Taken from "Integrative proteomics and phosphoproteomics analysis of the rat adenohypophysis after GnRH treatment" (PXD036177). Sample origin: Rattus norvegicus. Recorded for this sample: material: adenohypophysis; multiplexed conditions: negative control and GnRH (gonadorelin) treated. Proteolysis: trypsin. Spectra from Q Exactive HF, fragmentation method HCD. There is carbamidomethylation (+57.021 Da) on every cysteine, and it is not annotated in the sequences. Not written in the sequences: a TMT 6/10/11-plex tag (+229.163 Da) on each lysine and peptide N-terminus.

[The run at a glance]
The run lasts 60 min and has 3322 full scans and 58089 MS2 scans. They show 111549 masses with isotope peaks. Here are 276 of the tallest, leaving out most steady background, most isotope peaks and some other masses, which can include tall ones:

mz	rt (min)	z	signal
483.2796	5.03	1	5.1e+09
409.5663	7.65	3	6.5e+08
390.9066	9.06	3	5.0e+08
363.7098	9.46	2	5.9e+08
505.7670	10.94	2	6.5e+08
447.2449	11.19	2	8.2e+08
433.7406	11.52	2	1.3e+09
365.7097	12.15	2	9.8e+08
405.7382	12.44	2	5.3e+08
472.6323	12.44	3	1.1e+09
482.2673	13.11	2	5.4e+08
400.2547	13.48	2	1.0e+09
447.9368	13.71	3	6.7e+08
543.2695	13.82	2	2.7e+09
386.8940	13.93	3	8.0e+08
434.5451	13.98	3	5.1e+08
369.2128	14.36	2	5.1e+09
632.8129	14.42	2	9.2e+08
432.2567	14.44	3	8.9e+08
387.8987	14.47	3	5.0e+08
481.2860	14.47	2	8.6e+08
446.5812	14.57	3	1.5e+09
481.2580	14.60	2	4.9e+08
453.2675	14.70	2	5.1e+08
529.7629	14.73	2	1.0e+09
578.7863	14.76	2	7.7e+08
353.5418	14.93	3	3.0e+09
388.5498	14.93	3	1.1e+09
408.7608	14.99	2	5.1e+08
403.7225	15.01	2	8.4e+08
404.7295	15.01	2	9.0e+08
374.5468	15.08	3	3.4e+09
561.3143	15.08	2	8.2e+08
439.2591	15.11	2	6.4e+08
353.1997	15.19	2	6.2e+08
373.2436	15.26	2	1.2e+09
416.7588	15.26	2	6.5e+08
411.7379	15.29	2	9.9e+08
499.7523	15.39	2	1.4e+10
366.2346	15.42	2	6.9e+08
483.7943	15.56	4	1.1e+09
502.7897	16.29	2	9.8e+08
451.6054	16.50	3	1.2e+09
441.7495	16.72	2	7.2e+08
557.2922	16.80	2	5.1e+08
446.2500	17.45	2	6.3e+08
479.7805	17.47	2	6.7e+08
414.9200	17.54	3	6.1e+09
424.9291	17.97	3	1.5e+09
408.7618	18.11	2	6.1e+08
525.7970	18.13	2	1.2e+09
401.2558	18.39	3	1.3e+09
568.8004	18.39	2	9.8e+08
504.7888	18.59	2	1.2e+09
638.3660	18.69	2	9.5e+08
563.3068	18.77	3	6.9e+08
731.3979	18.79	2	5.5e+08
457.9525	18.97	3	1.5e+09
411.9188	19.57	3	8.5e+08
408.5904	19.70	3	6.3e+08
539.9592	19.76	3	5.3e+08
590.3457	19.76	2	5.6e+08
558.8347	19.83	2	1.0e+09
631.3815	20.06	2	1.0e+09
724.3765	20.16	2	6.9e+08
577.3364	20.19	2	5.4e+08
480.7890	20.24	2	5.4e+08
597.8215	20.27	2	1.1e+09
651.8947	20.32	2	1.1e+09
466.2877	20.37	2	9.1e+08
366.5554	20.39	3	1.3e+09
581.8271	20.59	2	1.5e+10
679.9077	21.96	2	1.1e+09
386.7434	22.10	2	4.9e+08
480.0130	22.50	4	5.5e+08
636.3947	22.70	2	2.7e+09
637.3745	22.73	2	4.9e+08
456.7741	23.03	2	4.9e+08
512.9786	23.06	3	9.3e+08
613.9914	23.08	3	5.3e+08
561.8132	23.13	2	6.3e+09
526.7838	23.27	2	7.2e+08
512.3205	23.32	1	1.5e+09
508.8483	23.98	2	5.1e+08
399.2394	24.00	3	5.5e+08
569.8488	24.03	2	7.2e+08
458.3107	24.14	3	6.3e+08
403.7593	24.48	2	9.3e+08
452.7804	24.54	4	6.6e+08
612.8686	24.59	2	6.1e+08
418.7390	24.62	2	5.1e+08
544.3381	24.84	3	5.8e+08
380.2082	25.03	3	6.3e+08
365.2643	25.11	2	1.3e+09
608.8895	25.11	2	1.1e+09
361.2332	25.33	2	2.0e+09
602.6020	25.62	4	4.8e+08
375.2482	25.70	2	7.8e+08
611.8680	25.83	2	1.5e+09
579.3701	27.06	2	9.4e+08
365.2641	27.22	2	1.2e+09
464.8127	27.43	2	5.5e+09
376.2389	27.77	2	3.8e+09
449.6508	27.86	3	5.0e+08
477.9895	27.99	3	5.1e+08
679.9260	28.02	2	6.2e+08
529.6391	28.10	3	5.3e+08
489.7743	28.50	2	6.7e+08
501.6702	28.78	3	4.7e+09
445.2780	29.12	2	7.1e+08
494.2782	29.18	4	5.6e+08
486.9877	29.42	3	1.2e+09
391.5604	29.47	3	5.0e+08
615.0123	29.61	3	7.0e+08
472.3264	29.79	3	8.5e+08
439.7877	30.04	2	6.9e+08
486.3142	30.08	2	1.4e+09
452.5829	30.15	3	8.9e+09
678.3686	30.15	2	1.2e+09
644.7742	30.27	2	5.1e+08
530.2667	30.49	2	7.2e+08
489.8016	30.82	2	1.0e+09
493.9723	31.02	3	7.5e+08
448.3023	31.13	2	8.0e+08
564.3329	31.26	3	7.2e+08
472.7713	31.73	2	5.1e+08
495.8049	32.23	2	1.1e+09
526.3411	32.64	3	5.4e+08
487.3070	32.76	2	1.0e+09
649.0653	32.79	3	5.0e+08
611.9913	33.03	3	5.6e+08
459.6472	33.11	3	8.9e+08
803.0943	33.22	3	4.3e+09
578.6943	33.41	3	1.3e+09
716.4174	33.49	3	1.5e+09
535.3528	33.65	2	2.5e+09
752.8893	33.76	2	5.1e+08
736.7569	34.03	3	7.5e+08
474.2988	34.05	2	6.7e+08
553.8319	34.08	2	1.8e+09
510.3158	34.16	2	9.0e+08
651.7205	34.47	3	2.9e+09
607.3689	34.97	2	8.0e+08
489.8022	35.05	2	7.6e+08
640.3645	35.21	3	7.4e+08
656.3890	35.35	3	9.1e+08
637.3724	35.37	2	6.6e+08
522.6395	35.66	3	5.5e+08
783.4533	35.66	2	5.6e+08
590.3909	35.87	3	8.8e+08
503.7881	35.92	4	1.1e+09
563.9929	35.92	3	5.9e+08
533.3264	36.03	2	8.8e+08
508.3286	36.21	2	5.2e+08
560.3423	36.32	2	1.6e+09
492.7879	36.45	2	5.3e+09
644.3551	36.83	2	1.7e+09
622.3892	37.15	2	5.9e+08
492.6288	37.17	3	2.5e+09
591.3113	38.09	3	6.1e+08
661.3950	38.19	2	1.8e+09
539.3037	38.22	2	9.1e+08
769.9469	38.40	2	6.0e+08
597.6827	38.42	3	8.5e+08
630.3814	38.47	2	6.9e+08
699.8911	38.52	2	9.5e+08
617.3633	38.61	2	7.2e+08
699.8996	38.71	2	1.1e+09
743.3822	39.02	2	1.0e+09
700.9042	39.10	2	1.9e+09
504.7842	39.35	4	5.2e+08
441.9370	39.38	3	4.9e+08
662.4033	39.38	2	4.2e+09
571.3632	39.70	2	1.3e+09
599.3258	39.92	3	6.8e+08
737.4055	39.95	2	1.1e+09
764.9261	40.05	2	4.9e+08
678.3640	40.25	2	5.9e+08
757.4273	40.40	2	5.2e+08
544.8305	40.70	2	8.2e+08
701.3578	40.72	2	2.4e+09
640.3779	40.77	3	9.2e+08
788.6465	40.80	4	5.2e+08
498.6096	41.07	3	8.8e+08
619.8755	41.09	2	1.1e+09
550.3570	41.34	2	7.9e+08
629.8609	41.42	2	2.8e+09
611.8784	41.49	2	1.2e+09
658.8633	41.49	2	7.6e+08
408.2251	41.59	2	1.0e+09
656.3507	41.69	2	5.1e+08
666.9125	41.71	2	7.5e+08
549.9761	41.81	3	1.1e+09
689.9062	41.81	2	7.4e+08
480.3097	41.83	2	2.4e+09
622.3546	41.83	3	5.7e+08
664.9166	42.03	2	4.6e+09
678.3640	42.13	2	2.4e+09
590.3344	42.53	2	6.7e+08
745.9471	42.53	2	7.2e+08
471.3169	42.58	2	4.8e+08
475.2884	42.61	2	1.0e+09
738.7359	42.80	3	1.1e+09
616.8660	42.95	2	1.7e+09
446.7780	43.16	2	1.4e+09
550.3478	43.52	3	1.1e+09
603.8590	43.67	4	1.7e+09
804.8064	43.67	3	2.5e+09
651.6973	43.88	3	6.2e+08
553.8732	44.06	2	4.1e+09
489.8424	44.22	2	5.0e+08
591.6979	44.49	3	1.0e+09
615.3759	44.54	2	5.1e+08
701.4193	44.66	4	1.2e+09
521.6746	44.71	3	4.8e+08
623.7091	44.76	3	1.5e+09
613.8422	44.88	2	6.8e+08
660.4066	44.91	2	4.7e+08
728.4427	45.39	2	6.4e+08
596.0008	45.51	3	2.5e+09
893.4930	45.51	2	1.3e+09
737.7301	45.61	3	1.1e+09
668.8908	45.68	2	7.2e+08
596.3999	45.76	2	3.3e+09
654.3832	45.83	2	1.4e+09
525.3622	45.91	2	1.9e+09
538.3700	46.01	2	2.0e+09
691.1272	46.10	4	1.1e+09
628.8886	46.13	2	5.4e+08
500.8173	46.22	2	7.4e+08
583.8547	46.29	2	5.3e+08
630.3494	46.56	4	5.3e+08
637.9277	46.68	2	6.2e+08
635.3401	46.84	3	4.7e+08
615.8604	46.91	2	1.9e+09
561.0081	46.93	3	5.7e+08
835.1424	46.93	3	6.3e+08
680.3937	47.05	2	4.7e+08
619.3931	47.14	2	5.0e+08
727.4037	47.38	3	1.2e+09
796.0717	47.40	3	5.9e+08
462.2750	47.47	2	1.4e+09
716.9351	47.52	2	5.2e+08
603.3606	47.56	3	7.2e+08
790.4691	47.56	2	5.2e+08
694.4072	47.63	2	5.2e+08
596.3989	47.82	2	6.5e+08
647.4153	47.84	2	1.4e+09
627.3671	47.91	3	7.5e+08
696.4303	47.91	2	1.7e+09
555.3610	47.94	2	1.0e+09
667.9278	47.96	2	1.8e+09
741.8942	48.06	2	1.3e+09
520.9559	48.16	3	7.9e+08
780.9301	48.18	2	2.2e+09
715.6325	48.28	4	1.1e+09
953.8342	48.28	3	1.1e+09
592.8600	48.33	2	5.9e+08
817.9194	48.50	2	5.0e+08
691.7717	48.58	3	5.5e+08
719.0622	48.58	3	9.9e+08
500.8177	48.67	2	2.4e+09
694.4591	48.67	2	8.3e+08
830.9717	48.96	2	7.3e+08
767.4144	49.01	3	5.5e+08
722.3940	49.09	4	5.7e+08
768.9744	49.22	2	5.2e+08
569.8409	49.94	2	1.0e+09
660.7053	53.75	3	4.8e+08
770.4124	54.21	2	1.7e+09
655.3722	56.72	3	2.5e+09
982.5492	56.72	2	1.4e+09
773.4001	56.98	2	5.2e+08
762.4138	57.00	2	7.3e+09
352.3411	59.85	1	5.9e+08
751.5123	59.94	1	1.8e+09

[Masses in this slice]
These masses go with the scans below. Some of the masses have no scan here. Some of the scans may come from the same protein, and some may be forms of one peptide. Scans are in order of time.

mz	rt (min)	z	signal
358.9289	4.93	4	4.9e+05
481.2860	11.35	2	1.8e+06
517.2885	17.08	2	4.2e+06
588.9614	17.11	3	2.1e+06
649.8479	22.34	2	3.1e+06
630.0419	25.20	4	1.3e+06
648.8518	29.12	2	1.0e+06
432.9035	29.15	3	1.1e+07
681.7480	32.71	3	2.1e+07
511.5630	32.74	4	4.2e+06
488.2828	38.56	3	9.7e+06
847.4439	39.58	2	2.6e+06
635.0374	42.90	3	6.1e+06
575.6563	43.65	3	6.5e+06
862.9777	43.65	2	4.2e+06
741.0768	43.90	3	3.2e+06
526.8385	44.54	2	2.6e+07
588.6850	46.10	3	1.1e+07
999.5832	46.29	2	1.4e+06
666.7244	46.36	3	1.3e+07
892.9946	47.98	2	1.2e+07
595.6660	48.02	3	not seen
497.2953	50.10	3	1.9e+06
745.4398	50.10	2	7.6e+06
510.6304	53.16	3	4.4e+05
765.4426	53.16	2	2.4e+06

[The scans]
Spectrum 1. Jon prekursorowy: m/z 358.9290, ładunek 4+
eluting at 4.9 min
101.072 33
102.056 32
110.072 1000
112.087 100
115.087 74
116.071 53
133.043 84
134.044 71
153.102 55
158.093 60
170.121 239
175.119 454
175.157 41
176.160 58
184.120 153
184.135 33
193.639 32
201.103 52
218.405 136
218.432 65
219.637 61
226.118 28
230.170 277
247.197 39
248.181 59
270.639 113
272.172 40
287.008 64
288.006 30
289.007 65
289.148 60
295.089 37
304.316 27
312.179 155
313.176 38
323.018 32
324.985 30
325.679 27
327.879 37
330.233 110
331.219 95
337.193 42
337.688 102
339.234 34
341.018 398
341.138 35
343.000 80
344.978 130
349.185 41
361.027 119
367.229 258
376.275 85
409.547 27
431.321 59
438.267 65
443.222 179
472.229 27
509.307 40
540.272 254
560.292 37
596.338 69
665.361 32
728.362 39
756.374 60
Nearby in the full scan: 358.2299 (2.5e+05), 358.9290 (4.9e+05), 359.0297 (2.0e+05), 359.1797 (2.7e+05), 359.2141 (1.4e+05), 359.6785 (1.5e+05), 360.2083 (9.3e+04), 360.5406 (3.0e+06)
Best candidate: HAASCHPMHR (prob. 0.99)
Peak assignments: [(110.072, "imm(H)"), (175.119, "y1"), (230.170, "whole tag"), (367.229, "b1"), (540.272, "y4"), (443.222, "y3"), (312.179, "y2"), (184.120, "b1++"), (270.639, "y4++"), (112.087, "imm(R-NH3)"), (133.043, "imm(C(cam))"), (596.338, "b4"), (438.267, "b2"), (219.637, "b2++"), (756.374, "b5"), (158.093, "y1-NH3"), (509.307, "b3"), (339.234, "a1")]

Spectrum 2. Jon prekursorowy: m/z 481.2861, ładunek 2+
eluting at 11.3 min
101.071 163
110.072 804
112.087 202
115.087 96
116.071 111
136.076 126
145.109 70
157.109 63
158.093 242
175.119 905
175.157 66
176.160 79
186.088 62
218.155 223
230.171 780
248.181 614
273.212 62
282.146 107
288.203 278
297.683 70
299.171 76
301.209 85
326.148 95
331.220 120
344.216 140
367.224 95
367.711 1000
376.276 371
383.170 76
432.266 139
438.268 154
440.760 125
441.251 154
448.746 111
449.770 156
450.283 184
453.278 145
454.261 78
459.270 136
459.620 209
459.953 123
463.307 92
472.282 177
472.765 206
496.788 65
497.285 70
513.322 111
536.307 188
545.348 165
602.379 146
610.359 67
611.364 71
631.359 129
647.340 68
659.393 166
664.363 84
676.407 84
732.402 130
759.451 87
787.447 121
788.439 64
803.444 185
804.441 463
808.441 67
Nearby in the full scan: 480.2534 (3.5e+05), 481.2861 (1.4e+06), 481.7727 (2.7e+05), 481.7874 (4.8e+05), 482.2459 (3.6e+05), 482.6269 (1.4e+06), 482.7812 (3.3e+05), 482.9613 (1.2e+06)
Best candidate: unknown

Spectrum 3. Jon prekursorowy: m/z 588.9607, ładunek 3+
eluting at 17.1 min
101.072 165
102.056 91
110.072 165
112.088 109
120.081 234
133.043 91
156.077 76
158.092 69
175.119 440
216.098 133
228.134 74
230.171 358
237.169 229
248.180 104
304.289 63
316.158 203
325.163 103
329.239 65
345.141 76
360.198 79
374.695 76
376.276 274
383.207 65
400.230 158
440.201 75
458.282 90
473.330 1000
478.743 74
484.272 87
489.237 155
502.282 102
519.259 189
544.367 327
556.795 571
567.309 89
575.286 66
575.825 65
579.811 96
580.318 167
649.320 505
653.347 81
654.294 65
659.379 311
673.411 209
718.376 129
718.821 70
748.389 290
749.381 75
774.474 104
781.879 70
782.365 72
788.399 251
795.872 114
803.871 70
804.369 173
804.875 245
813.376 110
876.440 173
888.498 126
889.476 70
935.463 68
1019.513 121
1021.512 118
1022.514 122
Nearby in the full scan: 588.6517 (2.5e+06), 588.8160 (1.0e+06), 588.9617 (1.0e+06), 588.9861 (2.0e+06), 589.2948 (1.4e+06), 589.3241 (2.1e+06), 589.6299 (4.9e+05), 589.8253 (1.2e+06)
Best candidate: VESNEFCNRPQR (prob. 0.99)
Peak assignments: [(175.119, "y1"), (230.171, "whole tag"), (788.399, "b5"), (120.081, "imm(F)"), (101.072, "imm(Q)"), (400.230, "y3"), (489.237, "y7++"), (795.872, "b11++"), (813.376, "y6-NH3"), (112.088, "imm(R-NH3)"), (102.056, "imm(E)"), (133.043, "imm(C(cam))"), (458.282, "b2"), (653.347, "y5-NH3"), (718.821, "y11++"), (158.092, "y1-NH3"), (935.463, "b6"), (329.239, "b1"), (654.294, "y10++"), (383.207, "y3-NH3")]
Likely co-fragmented peptide: NASM[+15.9949]VQSQEAPK, 3+, precursor 588.65. Ions: y1 376.276, y2 473.330, b3 502.282, y3 544.367, b4 649.320, y4 673.411, b5 748.389, b6 876.440, y6 888.498

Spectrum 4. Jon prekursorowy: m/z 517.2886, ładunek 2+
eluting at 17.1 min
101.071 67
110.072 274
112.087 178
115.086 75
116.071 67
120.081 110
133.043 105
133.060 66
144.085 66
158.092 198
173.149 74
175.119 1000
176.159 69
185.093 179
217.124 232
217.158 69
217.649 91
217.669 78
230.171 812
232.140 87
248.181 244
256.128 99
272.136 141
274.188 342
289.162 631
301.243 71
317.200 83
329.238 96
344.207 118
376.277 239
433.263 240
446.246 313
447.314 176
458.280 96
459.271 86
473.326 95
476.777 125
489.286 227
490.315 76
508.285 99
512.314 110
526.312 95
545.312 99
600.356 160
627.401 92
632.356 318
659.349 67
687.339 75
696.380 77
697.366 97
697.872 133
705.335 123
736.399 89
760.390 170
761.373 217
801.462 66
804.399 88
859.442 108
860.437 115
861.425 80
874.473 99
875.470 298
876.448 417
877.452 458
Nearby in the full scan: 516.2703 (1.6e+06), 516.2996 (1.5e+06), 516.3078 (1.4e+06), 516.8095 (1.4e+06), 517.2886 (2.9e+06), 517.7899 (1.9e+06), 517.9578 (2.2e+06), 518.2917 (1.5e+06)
Best candidate: VEAACVR (prob. 0.95)
Peak assignments: [(175.119, "y1"), (230.171, "whole tag"), (274.188, "y2"), (158.092, "y1-NH3"), (112.087, "imm(R-NH3)"), (760.390, "b5"), (600.356, "b4"), (705.335, "y6"), (859.442, "b6"), (133.043, "imm(C(cam))"), (508.285, "p-H2O++"), (329.238, "b1"), (458.280, "b2"), (301.243, "a1")]

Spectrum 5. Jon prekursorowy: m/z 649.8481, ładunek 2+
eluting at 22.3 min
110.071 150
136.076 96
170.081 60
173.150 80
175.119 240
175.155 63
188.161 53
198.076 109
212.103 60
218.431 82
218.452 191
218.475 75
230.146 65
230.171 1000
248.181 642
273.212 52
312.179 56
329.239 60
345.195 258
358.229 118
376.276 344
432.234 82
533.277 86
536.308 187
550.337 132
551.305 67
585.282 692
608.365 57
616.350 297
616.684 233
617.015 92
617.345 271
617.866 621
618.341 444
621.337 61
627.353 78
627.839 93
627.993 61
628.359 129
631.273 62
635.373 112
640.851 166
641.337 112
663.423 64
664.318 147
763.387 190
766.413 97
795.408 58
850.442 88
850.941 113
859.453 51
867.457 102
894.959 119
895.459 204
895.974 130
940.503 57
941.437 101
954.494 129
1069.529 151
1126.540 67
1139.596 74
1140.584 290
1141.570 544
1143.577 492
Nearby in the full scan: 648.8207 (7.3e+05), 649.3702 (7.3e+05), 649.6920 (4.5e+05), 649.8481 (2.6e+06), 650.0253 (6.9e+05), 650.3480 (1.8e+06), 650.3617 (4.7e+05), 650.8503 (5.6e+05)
Best candidate: DSTMVCK (prob. 0.99)
Peak assignments: [(230.171, "whole tag"), (618.341, "y3-NH3"), (376.276, "y1"), (345.195, "b1"), (763.387, "b5"), (536.308, "y2"), (664.318, "b4"), (954.494, "y6"), (641.337, "p-NH3++"), (635.373, "y3"), (867.457, "y5"), (766.413, "y4"), (850.442, "y5-NH3"), (533.277, "b3"), (432.234, "b2")]

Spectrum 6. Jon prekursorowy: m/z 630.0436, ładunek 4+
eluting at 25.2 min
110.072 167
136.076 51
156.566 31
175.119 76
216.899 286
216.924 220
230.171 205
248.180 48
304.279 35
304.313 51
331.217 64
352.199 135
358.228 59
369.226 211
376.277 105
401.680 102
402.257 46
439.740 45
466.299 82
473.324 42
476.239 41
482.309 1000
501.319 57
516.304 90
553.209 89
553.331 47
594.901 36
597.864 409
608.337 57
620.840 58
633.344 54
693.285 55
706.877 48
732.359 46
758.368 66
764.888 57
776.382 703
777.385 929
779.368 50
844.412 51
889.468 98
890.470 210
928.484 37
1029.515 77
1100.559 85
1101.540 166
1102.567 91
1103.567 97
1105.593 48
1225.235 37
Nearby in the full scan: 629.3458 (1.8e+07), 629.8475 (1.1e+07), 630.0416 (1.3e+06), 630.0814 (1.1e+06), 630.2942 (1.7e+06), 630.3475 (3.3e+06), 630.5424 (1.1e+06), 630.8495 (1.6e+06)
Best candidate: MDCGHCDFCCDKPK (prob. 0.90)
Peak assignments: [(369.226, "y5+++"), (230.171, "whole tag"), (110.072, "imm(H)"), (376.277, "y1"), (553.209, "b7++"), (693.285, "b4"), (633.344, "y6++"), (844.412, "y9++"), (706.877, "y7++"), (553.331, "y5++"), (473.324, "y2"), (476.239, "b2")]

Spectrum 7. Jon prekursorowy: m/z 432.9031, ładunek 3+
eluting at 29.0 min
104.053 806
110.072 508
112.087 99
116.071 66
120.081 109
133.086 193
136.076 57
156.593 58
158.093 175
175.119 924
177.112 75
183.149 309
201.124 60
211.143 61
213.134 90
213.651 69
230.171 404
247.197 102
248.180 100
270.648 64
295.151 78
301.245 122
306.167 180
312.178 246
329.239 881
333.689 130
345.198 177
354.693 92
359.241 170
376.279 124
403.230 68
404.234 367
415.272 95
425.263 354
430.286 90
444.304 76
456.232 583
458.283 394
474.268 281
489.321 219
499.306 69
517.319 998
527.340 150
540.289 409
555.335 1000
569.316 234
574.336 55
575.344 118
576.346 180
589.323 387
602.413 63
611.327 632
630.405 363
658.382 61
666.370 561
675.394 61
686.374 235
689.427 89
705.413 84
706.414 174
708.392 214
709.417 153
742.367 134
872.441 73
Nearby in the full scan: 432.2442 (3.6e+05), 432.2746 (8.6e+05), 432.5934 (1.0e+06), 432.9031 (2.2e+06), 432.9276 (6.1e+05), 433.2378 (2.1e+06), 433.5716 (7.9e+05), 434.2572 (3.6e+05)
Best candidate: VPEMADLHR (prob. 0.99)
Peak assignments: [(555.335, "b3"), (175.119, "y1"), (329.239, "b1"), (104.053, "imm(M)"), (611.327, "y5"), (110.072, "imm(H)"), (540.289, "y4"), (230.171, "whole tag"), (425.263, "y3"), (312.178, "y2"), (686.374, "b4"), (306.167, "y5++"), (158.093, "y1-NH3"), (527.340, "a3"), (742.367, "y6"), (301.245, "a1"), (112.087, "imm(R-NH3)"), (213.134, "y3++"), (295.151, "y2-NH3"), (872.441, "b6"), (270.648, "y4++"), (658.382, "a4"), (156.593, "y2++")]
Likely co-fragmented peptide: SSLIPISGHR, 3+, precursor 432.59. Ions: b2 404.234, y4 456.232, b3 517.319, y5 569.316, b4 630.405, y6 666.370

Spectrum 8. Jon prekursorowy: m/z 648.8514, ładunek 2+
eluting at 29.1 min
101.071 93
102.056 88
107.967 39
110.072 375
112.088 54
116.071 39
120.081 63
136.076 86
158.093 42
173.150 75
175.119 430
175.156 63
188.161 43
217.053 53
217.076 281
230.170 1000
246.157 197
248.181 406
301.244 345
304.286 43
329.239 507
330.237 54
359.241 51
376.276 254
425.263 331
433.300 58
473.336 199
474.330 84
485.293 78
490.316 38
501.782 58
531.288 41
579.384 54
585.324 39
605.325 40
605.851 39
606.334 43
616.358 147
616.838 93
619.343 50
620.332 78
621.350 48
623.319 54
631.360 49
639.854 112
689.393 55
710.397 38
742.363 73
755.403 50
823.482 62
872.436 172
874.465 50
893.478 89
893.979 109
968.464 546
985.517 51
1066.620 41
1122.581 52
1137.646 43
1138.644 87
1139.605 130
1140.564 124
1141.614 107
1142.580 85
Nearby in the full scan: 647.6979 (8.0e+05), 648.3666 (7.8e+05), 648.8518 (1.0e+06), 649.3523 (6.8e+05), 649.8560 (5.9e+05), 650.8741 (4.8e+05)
Same neutral mass as scan 7, at another charge and at about the same time. Recurring here: that scan's b1, b6, y1, y3 and y6.
Best candidate: VPEMADLHR (prob. 0.90)
Peak assignments: [(230.170, "whole tag"), (968.464, "y8"), (329.239, "b1"), (175.119, "y1"), (110.072, "imm(H)"), (301.244, "a1"), (425.263, "y3"), (872.436, "b6"), (639.854, "p-H2O++"), (102.056, "imm(E)"), (742.363, "y6"), (112.088, "imm(R-NH3)"), (1122.581, "b8"), (985.517, "b7"), (158.093, "y1-NH3")]

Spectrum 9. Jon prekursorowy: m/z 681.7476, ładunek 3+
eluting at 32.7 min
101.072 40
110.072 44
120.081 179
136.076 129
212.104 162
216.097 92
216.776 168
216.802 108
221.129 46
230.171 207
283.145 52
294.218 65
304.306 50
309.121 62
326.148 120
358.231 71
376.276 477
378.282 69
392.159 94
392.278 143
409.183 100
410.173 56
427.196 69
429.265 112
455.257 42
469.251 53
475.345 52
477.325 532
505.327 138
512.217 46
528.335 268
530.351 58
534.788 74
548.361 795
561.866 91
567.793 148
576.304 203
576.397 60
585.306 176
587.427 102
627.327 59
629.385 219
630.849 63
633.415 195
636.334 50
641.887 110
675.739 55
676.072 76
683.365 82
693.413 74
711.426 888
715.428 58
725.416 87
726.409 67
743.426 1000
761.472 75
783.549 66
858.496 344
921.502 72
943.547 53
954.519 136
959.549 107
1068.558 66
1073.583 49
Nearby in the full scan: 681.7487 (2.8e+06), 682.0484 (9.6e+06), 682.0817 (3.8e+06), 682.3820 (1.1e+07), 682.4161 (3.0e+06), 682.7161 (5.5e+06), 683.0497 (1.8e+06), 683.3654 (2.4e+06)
Best candidate: KPVPELCQGTVK (prob. 0.99)
Peak assignments: [(376.276, "y1"), (230.171, "whole tag"), (633.415, "y4"), (392.278, "b3++"), (505.327, "b5++"), (641.887, "b7++"), (587.427, "b1"), (561.866, "b6++"), (725.416, "b9-H2O++"), (676.072, "p-NH3+++"), (761.472, "y5"), (921.502, "y6"), (783.549, "b3"), (294.218, "b1++"), (630.849, "y9++"), (576.397, "y3"), (675.739, "p-H2O+++"), (475.345, "y2"), (101.072, "imm(Q)")]

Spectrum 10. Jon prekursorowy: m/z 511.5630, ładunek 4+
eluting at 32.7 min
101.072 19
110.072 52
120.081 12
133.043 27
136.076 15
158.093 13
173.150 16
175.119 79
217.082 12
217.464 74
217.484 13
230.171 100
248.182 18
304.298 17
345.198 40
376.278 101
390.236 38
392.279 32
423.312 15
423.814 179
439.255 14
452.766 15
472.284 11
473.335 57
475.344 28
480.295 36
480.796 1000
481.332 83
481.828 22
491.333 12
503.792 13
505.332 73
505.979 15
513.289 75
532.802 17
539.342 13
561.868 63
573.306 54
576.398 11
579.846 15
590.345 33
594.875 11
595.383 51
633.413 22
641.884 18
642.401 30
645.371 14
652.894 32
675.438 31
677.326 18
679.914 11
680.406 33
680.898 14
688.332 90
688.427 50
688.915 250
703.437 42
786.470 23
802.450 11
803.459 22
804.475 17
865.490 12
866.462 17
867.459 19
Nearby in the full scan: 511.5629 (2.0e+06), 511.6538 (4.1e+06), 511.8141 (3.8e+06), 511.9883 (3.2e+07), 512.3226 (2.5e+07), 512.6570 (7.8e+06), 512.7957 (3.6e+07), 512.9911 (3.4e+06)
The same neutral mass as scan 9, at another charge and at about the same time. Recurring here: scan 9's b3++, b5++, b6++, b7++, y1, y2, y3 and y4.
Best candidate: KPVPELCQGTVK (prob. 0.90)
Peak assignments: [(376.278, "y1"), (230.171, "whole tag"), (505.332, "b5++"), (561.868, "b6++"), (573.306, "y8-H2O++"), (392.279, "b3++"), (475.344, "y2"), (133.043, "imm(C(cam))"), (633.413, "y4"), (101.072, "imm(Q)"), (641.884, "b7++"), (576.398, "y3")]

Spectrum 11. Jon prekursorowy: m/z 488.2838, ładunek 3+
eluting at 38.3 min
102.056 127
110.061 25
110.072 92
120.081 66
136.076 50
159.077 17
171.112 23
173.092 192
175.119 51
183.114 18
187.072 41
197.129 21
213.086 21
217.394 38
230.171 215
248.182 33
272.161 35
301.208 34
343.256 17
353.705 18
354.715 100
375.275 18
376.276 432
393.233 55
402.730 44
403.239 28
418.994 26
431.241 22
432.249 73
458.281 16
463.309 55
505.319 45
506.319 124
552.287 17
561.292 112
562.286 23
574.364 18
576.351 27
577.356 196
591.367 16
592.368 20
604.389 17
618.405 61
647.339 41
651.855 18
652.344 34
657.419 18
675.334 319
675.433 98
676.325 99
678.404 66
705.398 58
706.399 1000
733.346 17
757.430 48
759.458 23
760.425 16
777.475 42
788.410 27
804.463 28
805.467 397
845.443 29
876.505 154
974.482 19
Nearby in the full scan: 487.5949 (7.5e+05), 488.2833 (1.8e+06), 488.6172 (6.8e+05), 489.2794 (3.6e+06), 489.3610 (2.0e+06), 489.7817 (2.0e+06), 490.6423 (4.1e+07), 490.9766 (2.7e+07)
Best candidate: AMENIGELK (prob. 0.99)
Peak assignments: [(376.276, "y1"), (675.334, "b4"), (230.171, "whole tag"), (102.056, "imm(E)"), (561.292, "b3"), (432.249, "b2"), (618.405, "y3"), (647.339, "a4"), (301.208, "b1"), (845.443, "b6"), (974.482, "b7"), (657.419, "y4-H2O")]

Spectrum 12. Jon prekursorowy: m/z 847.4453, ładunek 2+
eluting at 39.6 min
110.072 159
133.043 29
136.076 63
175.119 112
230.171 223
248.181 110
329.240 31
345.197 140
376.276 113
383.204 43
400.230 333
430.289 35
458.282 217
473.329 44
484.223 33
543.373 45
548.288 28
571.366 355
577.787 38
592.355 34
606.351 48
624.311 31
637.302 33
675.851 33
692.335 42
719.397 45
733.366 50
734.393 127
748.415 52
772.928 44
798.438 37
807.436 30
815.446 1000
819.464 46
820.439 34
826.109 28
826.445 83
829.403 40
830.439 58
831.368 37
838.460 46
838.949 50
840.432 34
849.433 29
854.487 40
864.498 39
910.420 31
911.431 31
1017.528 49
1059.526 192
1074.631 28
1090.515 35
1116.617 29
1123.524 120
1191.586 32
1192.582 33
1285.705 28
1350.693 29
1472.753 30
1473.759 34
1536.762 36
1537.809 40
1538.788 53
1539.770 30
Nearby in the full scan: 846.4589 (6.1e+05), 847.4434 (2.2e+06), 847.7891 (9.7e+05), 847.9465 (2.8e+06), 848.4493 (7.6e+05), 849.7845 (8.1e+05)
Best candidate: DLLPGEYVQM[+15.9949]AGR (prob. 0.99)
Peak assignments: [(815.446, "p-CH4SO++"), (571.366, "b3"), (230.171, "whole tag"), (458.282, "b2"), (1059.526, "y10-CH4SO"), (345.197, "b1"), (1123.524, "y10"), (175.119, "y1"), (136.076, "imm(Y)"), (543.373, "a3"), (854.487, "b6"), (430.289, "a2"), (1116.617, "b8")]

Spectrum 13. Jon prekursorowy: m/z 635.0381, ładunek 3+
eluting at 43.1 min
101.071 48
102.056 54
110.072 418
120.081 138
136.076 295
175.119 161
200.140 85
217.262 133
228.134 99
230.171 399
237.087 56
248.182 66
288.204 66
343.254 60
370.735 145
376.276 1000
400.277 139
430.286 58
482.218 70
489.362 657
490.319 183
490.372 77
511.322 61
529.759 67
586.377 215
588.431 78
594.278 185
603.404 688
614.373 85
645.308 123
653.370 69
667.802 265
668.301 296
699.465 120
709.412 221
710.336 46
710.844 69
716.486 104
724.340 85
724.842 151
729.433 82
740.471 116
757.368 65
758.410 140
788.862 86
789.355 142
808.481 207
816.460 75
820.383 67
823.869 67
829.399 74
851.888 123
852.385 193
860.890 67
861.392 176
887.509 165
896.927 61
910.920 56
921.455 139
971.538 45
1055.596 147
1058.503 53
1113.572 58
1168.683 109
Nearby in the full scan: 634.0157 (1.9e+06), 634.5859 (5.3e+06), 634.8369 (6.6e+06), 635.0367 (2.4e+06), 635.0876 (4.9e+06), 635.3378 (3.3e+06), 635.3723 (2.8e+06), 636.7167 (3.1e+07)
Best candidate: AVPPDVYTDQVIK (prob. 0.99)
Peak assignments: [(376.276, "y1"), (489.362, "y2"), (230.171, "whole tag"), (136.076, "imm(Y)"), (709.412, "b5"), (808.481, "b6"), (400.277, "b2"), (699.465, "y4-NH3"), (716.486, "y4"), (588.431, "y3"), (101.071, "imm(Q)"), (971.538, "b7")]

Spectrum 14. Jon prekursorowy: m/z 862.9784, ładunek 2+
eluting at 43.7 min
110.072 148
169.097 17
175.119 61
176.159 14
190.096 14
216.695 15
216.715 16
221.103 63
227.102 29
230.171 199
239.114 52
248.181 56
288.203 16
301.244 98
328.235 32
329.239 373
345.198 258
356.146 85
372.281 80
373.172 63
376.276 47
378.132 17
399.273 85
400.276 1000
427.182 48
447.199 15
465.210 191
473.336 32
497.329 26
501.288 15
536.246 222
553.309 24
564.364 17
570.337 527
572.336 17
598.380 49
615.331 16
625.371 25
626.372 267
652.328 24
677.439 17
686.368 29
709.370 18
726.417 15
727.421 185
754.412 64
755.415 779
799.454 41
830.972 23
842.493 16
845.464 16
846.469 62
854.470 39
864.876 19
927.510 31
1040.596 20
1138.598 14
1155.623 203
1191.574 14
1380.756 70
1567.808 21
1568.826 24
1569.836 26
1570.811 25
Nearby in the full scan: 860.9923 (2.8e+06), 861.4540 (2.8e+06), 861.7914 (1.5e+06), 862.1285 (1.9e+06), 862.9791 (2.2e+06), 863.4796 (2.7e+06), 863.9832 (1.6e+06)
Best candidate: N[+0.9840]GVNALQLDPALNR (prob. 0.98)
Peak assignments: [(570.337, "y5"), (345.198, "b1"), (1155.623, "b9"), (230.171, "whole tag"), (1380.756, "y13"), (175.119, "y1"), (799.454, "b6"), (854.470, "p-NH3++"), (927.510, "b7"), (686.368, "b5"), (553.309, "y5-NH3"), (1040.596, "b8"), (615.331, "b4"), (501.288, "b3"), (1138.598, "b9-NH3")]

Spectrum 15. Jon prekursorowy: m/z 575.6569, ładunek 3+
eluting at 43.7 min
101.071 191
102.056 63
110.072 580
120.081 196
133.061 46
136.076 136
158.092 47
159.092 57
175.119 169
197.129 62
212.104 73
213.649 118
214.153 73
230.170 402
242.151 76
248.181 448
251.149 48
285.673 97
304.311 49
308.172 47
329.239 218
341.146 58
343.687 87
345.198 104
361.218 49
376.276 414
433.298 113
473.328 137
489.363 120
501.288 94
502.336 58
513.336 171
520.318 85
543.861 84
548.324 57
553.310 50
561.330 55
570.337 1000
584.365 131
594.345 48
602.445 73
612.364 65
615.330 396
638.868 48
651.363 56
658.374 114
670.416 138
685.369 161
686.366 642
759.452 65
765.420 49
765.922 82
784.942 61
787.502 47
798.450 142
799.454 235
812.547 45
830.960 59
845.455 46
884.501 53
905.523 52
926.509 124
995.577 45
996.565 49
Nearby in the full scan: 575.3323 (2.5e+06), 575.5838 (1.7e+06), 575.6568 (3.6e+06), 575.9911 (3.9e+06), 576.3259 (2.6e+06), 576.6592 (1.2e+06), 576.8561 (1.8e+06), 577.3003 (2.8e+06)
Same neutral mass as scan 14, in a different charge state and at about the same time. Recurring here: that scan's b1, b3, b4, b5, b6, y1 and y5.
Best candidate: N[+0.9840]GVNALQLDPALNR (prob. 0.99)
Peak assignments: [(570.337, "y5"), (686.366, "b5"), (230.170, "whole tag"), (615.330, "b4"), (799.454, "b6"), (101.071, "imm(Q)"), (175.119, "y1"), (685.369, "y6"), (798.450, "y7"), (926.509, "y8"), (658.374, "a5"), (345.198, "b1"), (285.673, "y5++"), (501.288, "b3"), (553.310, "y5-NH3"), (158.092, "y1-NH3")]

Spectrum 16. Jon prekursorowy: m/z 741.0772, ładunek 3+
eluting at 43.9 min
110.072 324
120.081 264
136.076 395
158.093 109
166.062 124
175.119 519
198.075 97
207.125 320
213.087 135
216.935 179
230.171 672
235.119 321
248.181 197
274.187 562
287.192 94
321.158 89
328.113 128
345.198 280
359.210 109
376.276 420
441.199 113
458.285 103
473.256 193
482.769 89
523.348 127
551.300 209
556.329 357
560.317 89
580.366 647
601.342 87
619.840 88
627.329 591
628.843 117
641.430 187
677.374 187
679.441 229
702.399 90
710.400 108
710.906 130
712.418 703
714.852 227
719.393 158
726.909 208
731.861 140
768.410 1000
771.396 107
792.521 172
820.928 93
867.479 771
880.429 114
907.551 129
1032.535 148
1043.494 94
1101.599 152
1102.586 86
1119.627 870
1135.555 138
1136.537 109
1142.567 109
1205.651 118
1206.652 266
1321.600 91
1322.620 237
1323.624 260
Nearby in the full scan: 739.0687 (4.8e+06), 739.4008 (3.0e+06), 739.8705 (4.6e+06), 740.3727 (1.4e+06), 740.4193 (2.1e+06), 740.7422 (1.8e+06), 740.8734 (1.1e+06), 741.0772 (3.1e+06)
Best candidate: GPATPDVPHPDDLVGFK with an M+1 precursor (prob. 0.99)
Peak assignments: [(768.410, "b6"), (1119.627, "y8"), (867.479, "b7"), (230.171, "whole tag"), (580.366, "y3"), (376.276, "y1"), (556.329, "b4"), (110.072, "imm(H)"), (235.119, "internal PH"), (207.125, "internal PH-CO"), (120.081, "imm(F)"), (679.441, "y4"), (714.852, "b12++"), (551.300, "b9++"), (726.909, "y11++"), (677.374, "y10++"), (792.521, "y5"), (1101.599, "b9"), (213.087, "internal PD"), (907.551, "y6"), (328.113, "internal PDD"), (523.348, "y2"), (628.843, "y9++"), (441.199, "internal PDDL"), (771.396, "b13++"), (287.192, "b1"), (820.928, "b14++"), (560.317, "y8++"), (619.840, "y9-H2O++")]

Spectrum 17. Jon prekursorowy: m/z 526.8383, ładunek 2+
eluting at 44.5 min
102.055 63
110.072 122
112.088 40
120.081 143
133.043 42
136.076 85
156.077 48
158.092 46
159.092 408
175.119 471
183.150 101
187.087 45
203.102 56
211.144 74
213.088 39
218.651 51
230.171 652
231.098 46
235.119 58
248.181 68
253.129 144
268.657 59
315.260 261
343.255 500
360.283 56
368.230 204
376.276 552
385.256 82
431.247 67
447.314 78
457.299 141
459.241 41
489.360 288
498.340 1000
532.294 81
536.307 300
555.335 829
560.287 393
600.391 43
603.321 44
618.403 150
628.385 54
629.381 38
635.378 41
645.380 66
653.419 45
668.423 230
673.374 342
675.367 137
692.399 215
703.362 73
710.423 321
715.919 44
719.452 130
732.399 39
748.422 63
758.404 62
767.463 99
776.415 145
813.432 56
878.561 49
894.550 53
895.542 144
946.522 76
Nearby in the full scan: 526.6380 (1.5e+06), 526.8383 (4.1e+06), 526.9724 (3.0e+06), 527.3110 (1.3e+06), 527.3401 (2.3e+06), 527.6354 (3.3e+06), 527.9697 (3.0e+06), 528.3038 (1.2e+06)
Best candidate: LPDIPLR (prob. 0.65)
Peak assignments: [(498.340, "y4"), (555.335, "b3"), (230.171, "whole tag"), (343.255, "b1"), (175.119, "y1"), (710.423, "y6"), (536.307, "internal PDIPL"), (315.260, "a1"), (668.423, "b4"), (368.230, "y3-NH3"), (183.150, "internal IP-CO"), (385.256, "y3"), (211.144, "internal IP"), (878.561, "b6"), (158.092, "y1-NH3"), (112.088, "imm(R-NH3)"), (213.088, "internal PD")]

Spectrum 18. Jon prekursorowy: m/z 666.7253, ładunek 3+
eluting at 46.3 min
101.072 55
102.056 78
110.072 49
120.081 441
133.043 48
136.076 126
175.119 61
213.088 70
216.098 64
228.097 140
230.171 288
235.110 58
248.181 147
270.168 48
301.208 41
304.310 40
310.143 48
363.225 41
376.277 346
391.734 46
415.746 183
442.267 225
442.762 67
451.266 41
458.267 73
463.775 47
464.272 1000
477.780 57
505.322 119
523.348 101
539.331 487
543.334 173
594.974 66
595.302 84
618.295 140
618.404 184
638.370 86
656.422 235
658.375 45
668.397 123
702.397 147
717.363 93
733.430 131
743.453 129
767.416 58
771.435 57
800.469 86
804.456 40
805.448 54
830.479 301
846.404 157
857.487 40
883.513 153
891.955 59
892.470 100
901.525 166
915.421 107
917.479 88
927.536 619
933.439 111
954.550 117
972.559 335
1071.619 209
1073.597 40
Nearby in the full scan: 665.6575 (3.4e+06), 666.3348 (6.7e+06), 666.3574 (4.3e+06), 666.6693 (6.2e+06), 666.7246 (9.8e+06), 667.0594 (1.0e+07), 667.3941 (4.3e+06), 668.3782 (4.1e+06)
Best candidate: ALELSGTAVPPDLEK (prob. 0.99)
Peak assignments: [(464.272, "y6++"), (927.536, "y6"), (376.277, "y1"), (972.559, "b8"), (830.479, "y5"), (230.171, "whole tag"), (656.422, "b4"), (1071.619, "b9"), (618.404, "y3"), (415.746, "y5++"), (543.334, "b3"), (901.525, "b7"), (883.513, "b7-H2O"), (733.430, "y4"), (743.453, "b5"), (505.322, "y2"), (954.550, "b8-H2O"), (800.469, "b6"), (102.056, "imm(E)"), (213.088, "internal PD"), (310.143, "internal PPD"), (301.208, "b1")]

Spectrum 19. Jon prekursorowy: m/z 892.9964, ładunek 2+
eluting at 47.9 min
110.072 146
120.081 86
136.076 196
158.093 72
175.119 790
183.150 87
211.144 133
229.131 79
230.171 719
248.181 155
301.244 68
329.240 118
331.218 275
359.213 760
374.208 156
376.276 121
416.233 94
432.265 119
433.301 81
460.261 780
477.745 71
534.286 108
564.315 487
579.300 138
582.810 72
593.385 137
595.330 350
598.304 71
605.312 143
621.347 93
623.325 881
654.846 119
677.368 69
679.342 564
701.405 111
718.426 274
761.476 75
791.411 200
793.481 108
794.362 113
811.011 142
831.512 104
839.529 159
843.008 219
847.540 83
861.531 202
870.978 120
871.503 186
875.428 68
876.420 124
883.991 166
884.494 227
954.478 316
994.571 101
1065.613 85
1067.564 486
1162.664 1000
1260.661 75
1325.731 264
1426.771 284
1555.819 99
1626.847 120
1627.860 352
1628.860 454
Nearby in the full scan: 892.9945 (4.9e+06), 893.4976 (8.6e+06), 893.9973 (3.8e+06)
Best candidate: ETYPAYLPLYVAR (prob. 0.99)
Peak assignments: [(1162.664, "y10"), (623.325, "b3"), (175.119, "y1"), (460.261, "b2"), (359.213, "b1"), (230.171, "whole tag"), (1067.564, "b7"), (595.330, "a3"), (954.478, "b6"), (1426.771, "y12"), (331.218, "a1"), (718.426, "y6"), (1325.731, "y11"), (884.494, "p-H2O++ M+1"), (791.411, "b5"), (136.076, "imm(Y)"), (883.991, "p-H2O++"), (374.208, "internal YLP"), (605.312, "b3-H2O"), (211.144, "internal LP"), (432.265, "a2"), (701.405, "y6-NH3"), (831.512, "y7"), (994.571, "y8"), (183.150, "internal LP-CO"), (1065.613, "y9"), (229.131, "y2-NH3"), (158.093, "y1-NH3")]

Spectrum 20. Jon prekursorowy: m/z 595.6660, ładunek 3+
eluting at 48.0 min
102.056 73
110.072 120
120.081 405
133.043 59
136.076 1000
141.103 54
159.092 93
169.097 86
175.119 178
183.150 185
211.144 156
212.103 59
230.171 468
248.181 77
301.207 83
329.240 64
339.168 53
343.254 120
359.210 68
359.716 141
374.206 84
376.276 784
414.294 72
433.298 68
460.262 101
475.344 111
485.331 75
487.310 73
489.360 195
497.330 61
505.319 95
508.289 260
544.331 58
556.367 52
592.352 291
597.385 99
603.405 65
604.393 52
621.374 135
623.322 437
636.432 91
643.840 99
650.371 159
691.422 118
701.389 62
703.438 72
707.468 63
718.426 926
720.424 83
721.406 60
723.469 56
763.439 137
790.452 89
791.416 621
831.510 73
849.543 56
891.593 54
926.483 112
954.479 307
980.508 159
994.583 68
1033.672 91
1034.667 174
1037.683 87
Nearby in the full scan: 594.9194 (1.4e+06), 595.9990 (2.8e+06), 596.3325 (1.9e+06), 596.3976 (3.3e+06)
Same neutral mass as scan 19, in a different charge state and at about the same time. The peaks in common include that scan's b2, b3, b5, b6, y1, y6, y7 and y8.
Best candidate: ETYPAYLPLYVAR (prob. 0.99)
Peak assignments: [(136.076, "imm(Y)"), (718.426, "y6"), (791.416, "b5"), (230.171, "whole tag"), (623.322, "b3"), (954.479, "b6"), (508.289, "y4"), (183.150, "internal LP-CO"), (175.119, "y1"), (211.144, "internal LP"), (359.716, "y6++"), (621.374, "y5"), (926.483, "a6"), (460.262, "b2"), (169.097, "internal PA"), (374.206, "internal YLP"), (831.510, "y7"), (102.056, "imm(E)"), (359.210, "b1"), (994.583, "y8"), (141.103, "internal PA-CO")]
Likely co-fragmented peptide: ALAAFLK, 2+, precursor 596.40. Ions: y1 376.276, b2 414.294, b3 485.331, y2 489.360, b4 556.367, y3 636.432, b5 703.438, y4 707.468, y6 891.593

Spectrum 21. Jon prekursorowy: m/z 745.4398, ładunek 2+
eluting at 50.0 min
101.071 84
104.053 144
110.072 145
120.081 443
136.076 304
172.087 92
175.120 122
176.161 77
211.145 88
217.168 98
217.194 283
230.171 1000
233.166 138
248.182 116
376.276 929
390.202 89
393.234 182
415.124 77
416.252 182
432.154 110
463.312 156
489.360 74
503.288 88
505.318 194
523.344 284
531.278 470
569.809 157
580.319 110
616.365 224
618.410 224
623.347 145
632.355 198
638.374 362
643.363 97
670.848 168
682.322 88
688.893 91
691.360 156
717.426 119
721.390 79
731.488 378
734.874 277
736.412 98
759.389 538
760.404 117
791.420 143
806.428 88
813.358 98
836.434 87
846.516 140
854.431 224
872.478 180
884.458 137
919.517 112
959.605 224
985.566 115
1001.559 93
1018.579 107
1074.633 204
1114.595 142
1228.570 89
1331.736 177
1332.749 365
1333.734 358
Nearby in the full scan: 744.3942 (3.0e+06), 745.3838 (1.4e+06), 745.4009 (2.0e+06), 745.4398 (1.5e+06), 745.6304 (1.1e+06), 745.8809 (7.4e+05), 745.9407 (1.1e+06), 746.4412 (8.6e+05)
Best candidate: WDLDILEK (prob. 0.99)
Peak assignments: [(230.171, "whole tag"), (376.276, "y1"), (759.389, "b4"), (531.278, "b2"), (731.488, "y4"), (616.365, "a3"), (618.410, "y3"), (959.605, "y6"), (1074.633, "y7"), (505.318, "y2"), (416.252, "b1"), (872.478, "b5"), (1114.595, "b7"), (846.516, "y5"), (985.566, "b6"), (503.288, "a2")]

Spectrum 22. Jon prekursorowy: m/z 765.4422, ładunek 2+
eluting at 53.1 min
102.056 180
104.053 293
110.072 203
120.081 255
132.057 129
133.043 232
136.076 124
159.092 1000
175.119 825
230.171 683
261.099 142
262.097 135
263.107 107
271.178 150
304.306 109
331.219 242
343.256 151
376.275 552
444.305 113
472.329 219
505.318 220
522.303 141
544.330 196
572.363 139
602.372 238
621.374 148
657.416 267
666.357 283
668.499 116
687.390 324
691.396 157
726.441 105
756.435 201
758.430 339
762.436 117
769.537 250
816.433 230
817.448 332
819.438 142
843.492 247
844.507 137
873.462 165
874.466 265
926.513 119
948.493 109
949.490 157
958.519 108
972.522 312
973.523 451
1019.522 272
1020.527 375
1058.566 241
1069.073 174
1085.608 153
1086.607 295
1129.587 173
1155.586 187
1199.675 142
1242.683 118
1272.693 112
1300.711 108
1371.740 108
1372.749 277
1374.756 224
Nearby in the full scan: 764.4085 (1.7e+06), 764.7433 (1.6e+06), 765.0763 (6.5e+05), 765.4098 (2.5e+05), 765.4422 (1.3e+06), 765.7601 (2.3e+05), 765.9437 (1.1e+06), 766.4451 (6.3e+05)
Best candidate: TLQDEIEAILR (prob. 0.99)
Peak assignments: [(175.119, "y1"), (230.171, "whole tag"), (687.390, "b4"), (843.492, "y7"), (331.219, "b1"), (1058.566, "b7"), (816.433, "b5"), (472.329, "y4"), (756.435, "p-H2O++"), (102.056, "imm(E)"), (1129.587, "b8"), (271.178, "y2-NH3"), (1199.675, "y10"), (572.363, "b3"), (1242.683, "b9"), (444.305, "b2"), (958.519, "y8")]

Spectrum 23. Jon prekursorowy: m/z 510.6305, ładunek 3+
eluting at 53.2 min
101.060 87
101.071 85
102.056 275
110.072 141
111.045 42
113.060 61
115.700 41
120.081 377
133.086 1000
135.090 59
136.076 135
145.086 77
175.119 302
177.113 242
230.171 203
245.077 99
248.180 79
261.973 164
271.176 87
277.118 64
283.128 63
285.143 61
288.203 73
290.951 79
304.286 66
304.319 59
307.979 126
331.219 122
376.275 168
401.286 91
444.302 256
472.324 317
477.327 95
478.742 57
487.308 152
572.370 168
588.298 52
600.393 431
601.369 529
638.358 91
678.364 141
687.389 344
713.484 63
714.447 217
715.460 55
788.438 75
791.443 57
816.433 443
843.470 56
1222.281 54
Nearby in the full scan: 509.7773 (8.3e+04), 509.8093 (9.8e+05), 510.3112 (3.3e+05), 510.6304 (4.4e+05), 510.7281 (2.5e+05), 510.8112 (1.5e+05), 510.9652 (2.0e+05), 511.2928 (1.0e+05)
Same neutral mass as scan 22, at another charge and at about the same time. Recurring here: scan 22's b1, b2, b3, b4, b5, y1 and y4.
Best candidate: TLQDEIEAILR (prob. 0.99)
Peak assignments: [(601.369, "y5"), (816.433, "b5"), (687.389, "b4"), (472.324, "y4"), (175.119, "y1"), (102.056, "imm(E)"), (444.302, "b2"), (714.447, "y6"), (230.171, "whole tag"), (572.370, "b3"), (331.219, "b1"), (401.286, "y3"), (271.176, "y2-NH3"), (101.071, "imm(Q)"), (788.438, "a5"), (288.203, "y2")]

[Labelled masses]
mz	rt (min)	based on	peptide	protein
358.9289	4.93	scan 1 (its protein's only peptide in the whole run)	HAASCHPMHR	Top3b (rests on one peptide)
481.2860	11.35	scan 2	unlabelled	-
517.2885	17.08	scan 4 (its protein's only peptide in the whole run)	VEAACVR	Calcoco1 (rests on one peptide)
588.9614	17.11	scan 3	VESNEFCNRPQR	Bmper
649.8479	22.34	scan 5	DSTMVCK	Bmper
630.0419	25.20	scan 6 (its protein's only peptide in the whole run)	MDCGHCDFCCDKPK	Cfap53 (rests on one peptide)
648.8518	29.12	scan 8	VPEMADLHR	Skic2
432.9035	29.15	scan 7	VPEMADLHR	Skic2
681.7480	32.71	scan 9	KPVPELCQGTVK	Bmper
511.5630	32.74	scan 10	KPVPELCQGTVK	Bmper
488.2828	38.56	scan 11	AMENIGELK	Ddx46
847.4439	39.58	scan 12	DLLPGEYVQM[+15.9949]AGR	Skic2
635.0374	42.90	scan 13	AVPPDVYTDQVIK	Ints8
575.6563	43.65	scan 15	N[+0.9840]GVNALQLDPALNR	Wdr48
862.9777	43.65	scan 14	N[+0.9840]GVNALQLDPALNR	Wdr48
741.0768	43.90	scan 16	GPATPDVPHPDDLVGFK with an M+1 precursor	Skic2
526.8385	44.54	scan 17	LPDIPLR (uncertain)	Ints8, if the peptide is right
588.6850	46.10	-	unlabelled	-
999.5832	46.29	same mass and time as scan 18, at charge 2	ALELSGTAVPPDLEK	Ddx46
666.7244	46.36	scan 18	ALELSGTAVPPDLEK	Ddx46
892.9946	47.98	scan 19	ETYPAYLPLYVAR	Tpp2
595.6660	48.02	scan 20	ETYPAYLPLYVAR	Tpp2
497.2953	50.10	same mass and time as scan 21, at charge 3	WDLDILEK	Ints8
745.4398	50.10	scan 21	WDLDILEK	Ints8
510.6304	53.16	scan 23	TLQDEIEAILR	Mtr
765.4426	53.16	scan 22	TLQDEIEAILR	Mtr

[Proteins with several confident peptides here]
- Scans 3, 5, 9 and 10: 3 peptides of BMP-binding endothelial regulator protein (Bmper, A6JYA2). These scans cover residues 263-269 and 528-551 of its 685 residues.
- Scans 7, 8, 12 and 16: 3 peptides of SKI2 subunit of superkiller complex (Skic2, A0ABK0KVJ4). These scans cover residues 688-700, 720-728 and 887-903 of its 1244 residues.
- Scans 11 and 18: 2 peptides of Probable ATP-dependent RNA helicase DDX46 (Ddx46, Q62780). These scans cover residues 178-186 and 737-751 of its 1032 residues.
- Scans 13 and 21: 2 peptides of Integrator complex subunit 8 (Ints8, A0A0G2K0V1). These scans cover residues 173-180 and 949-961 of its 1074 residues. Scan 17 may belong here too.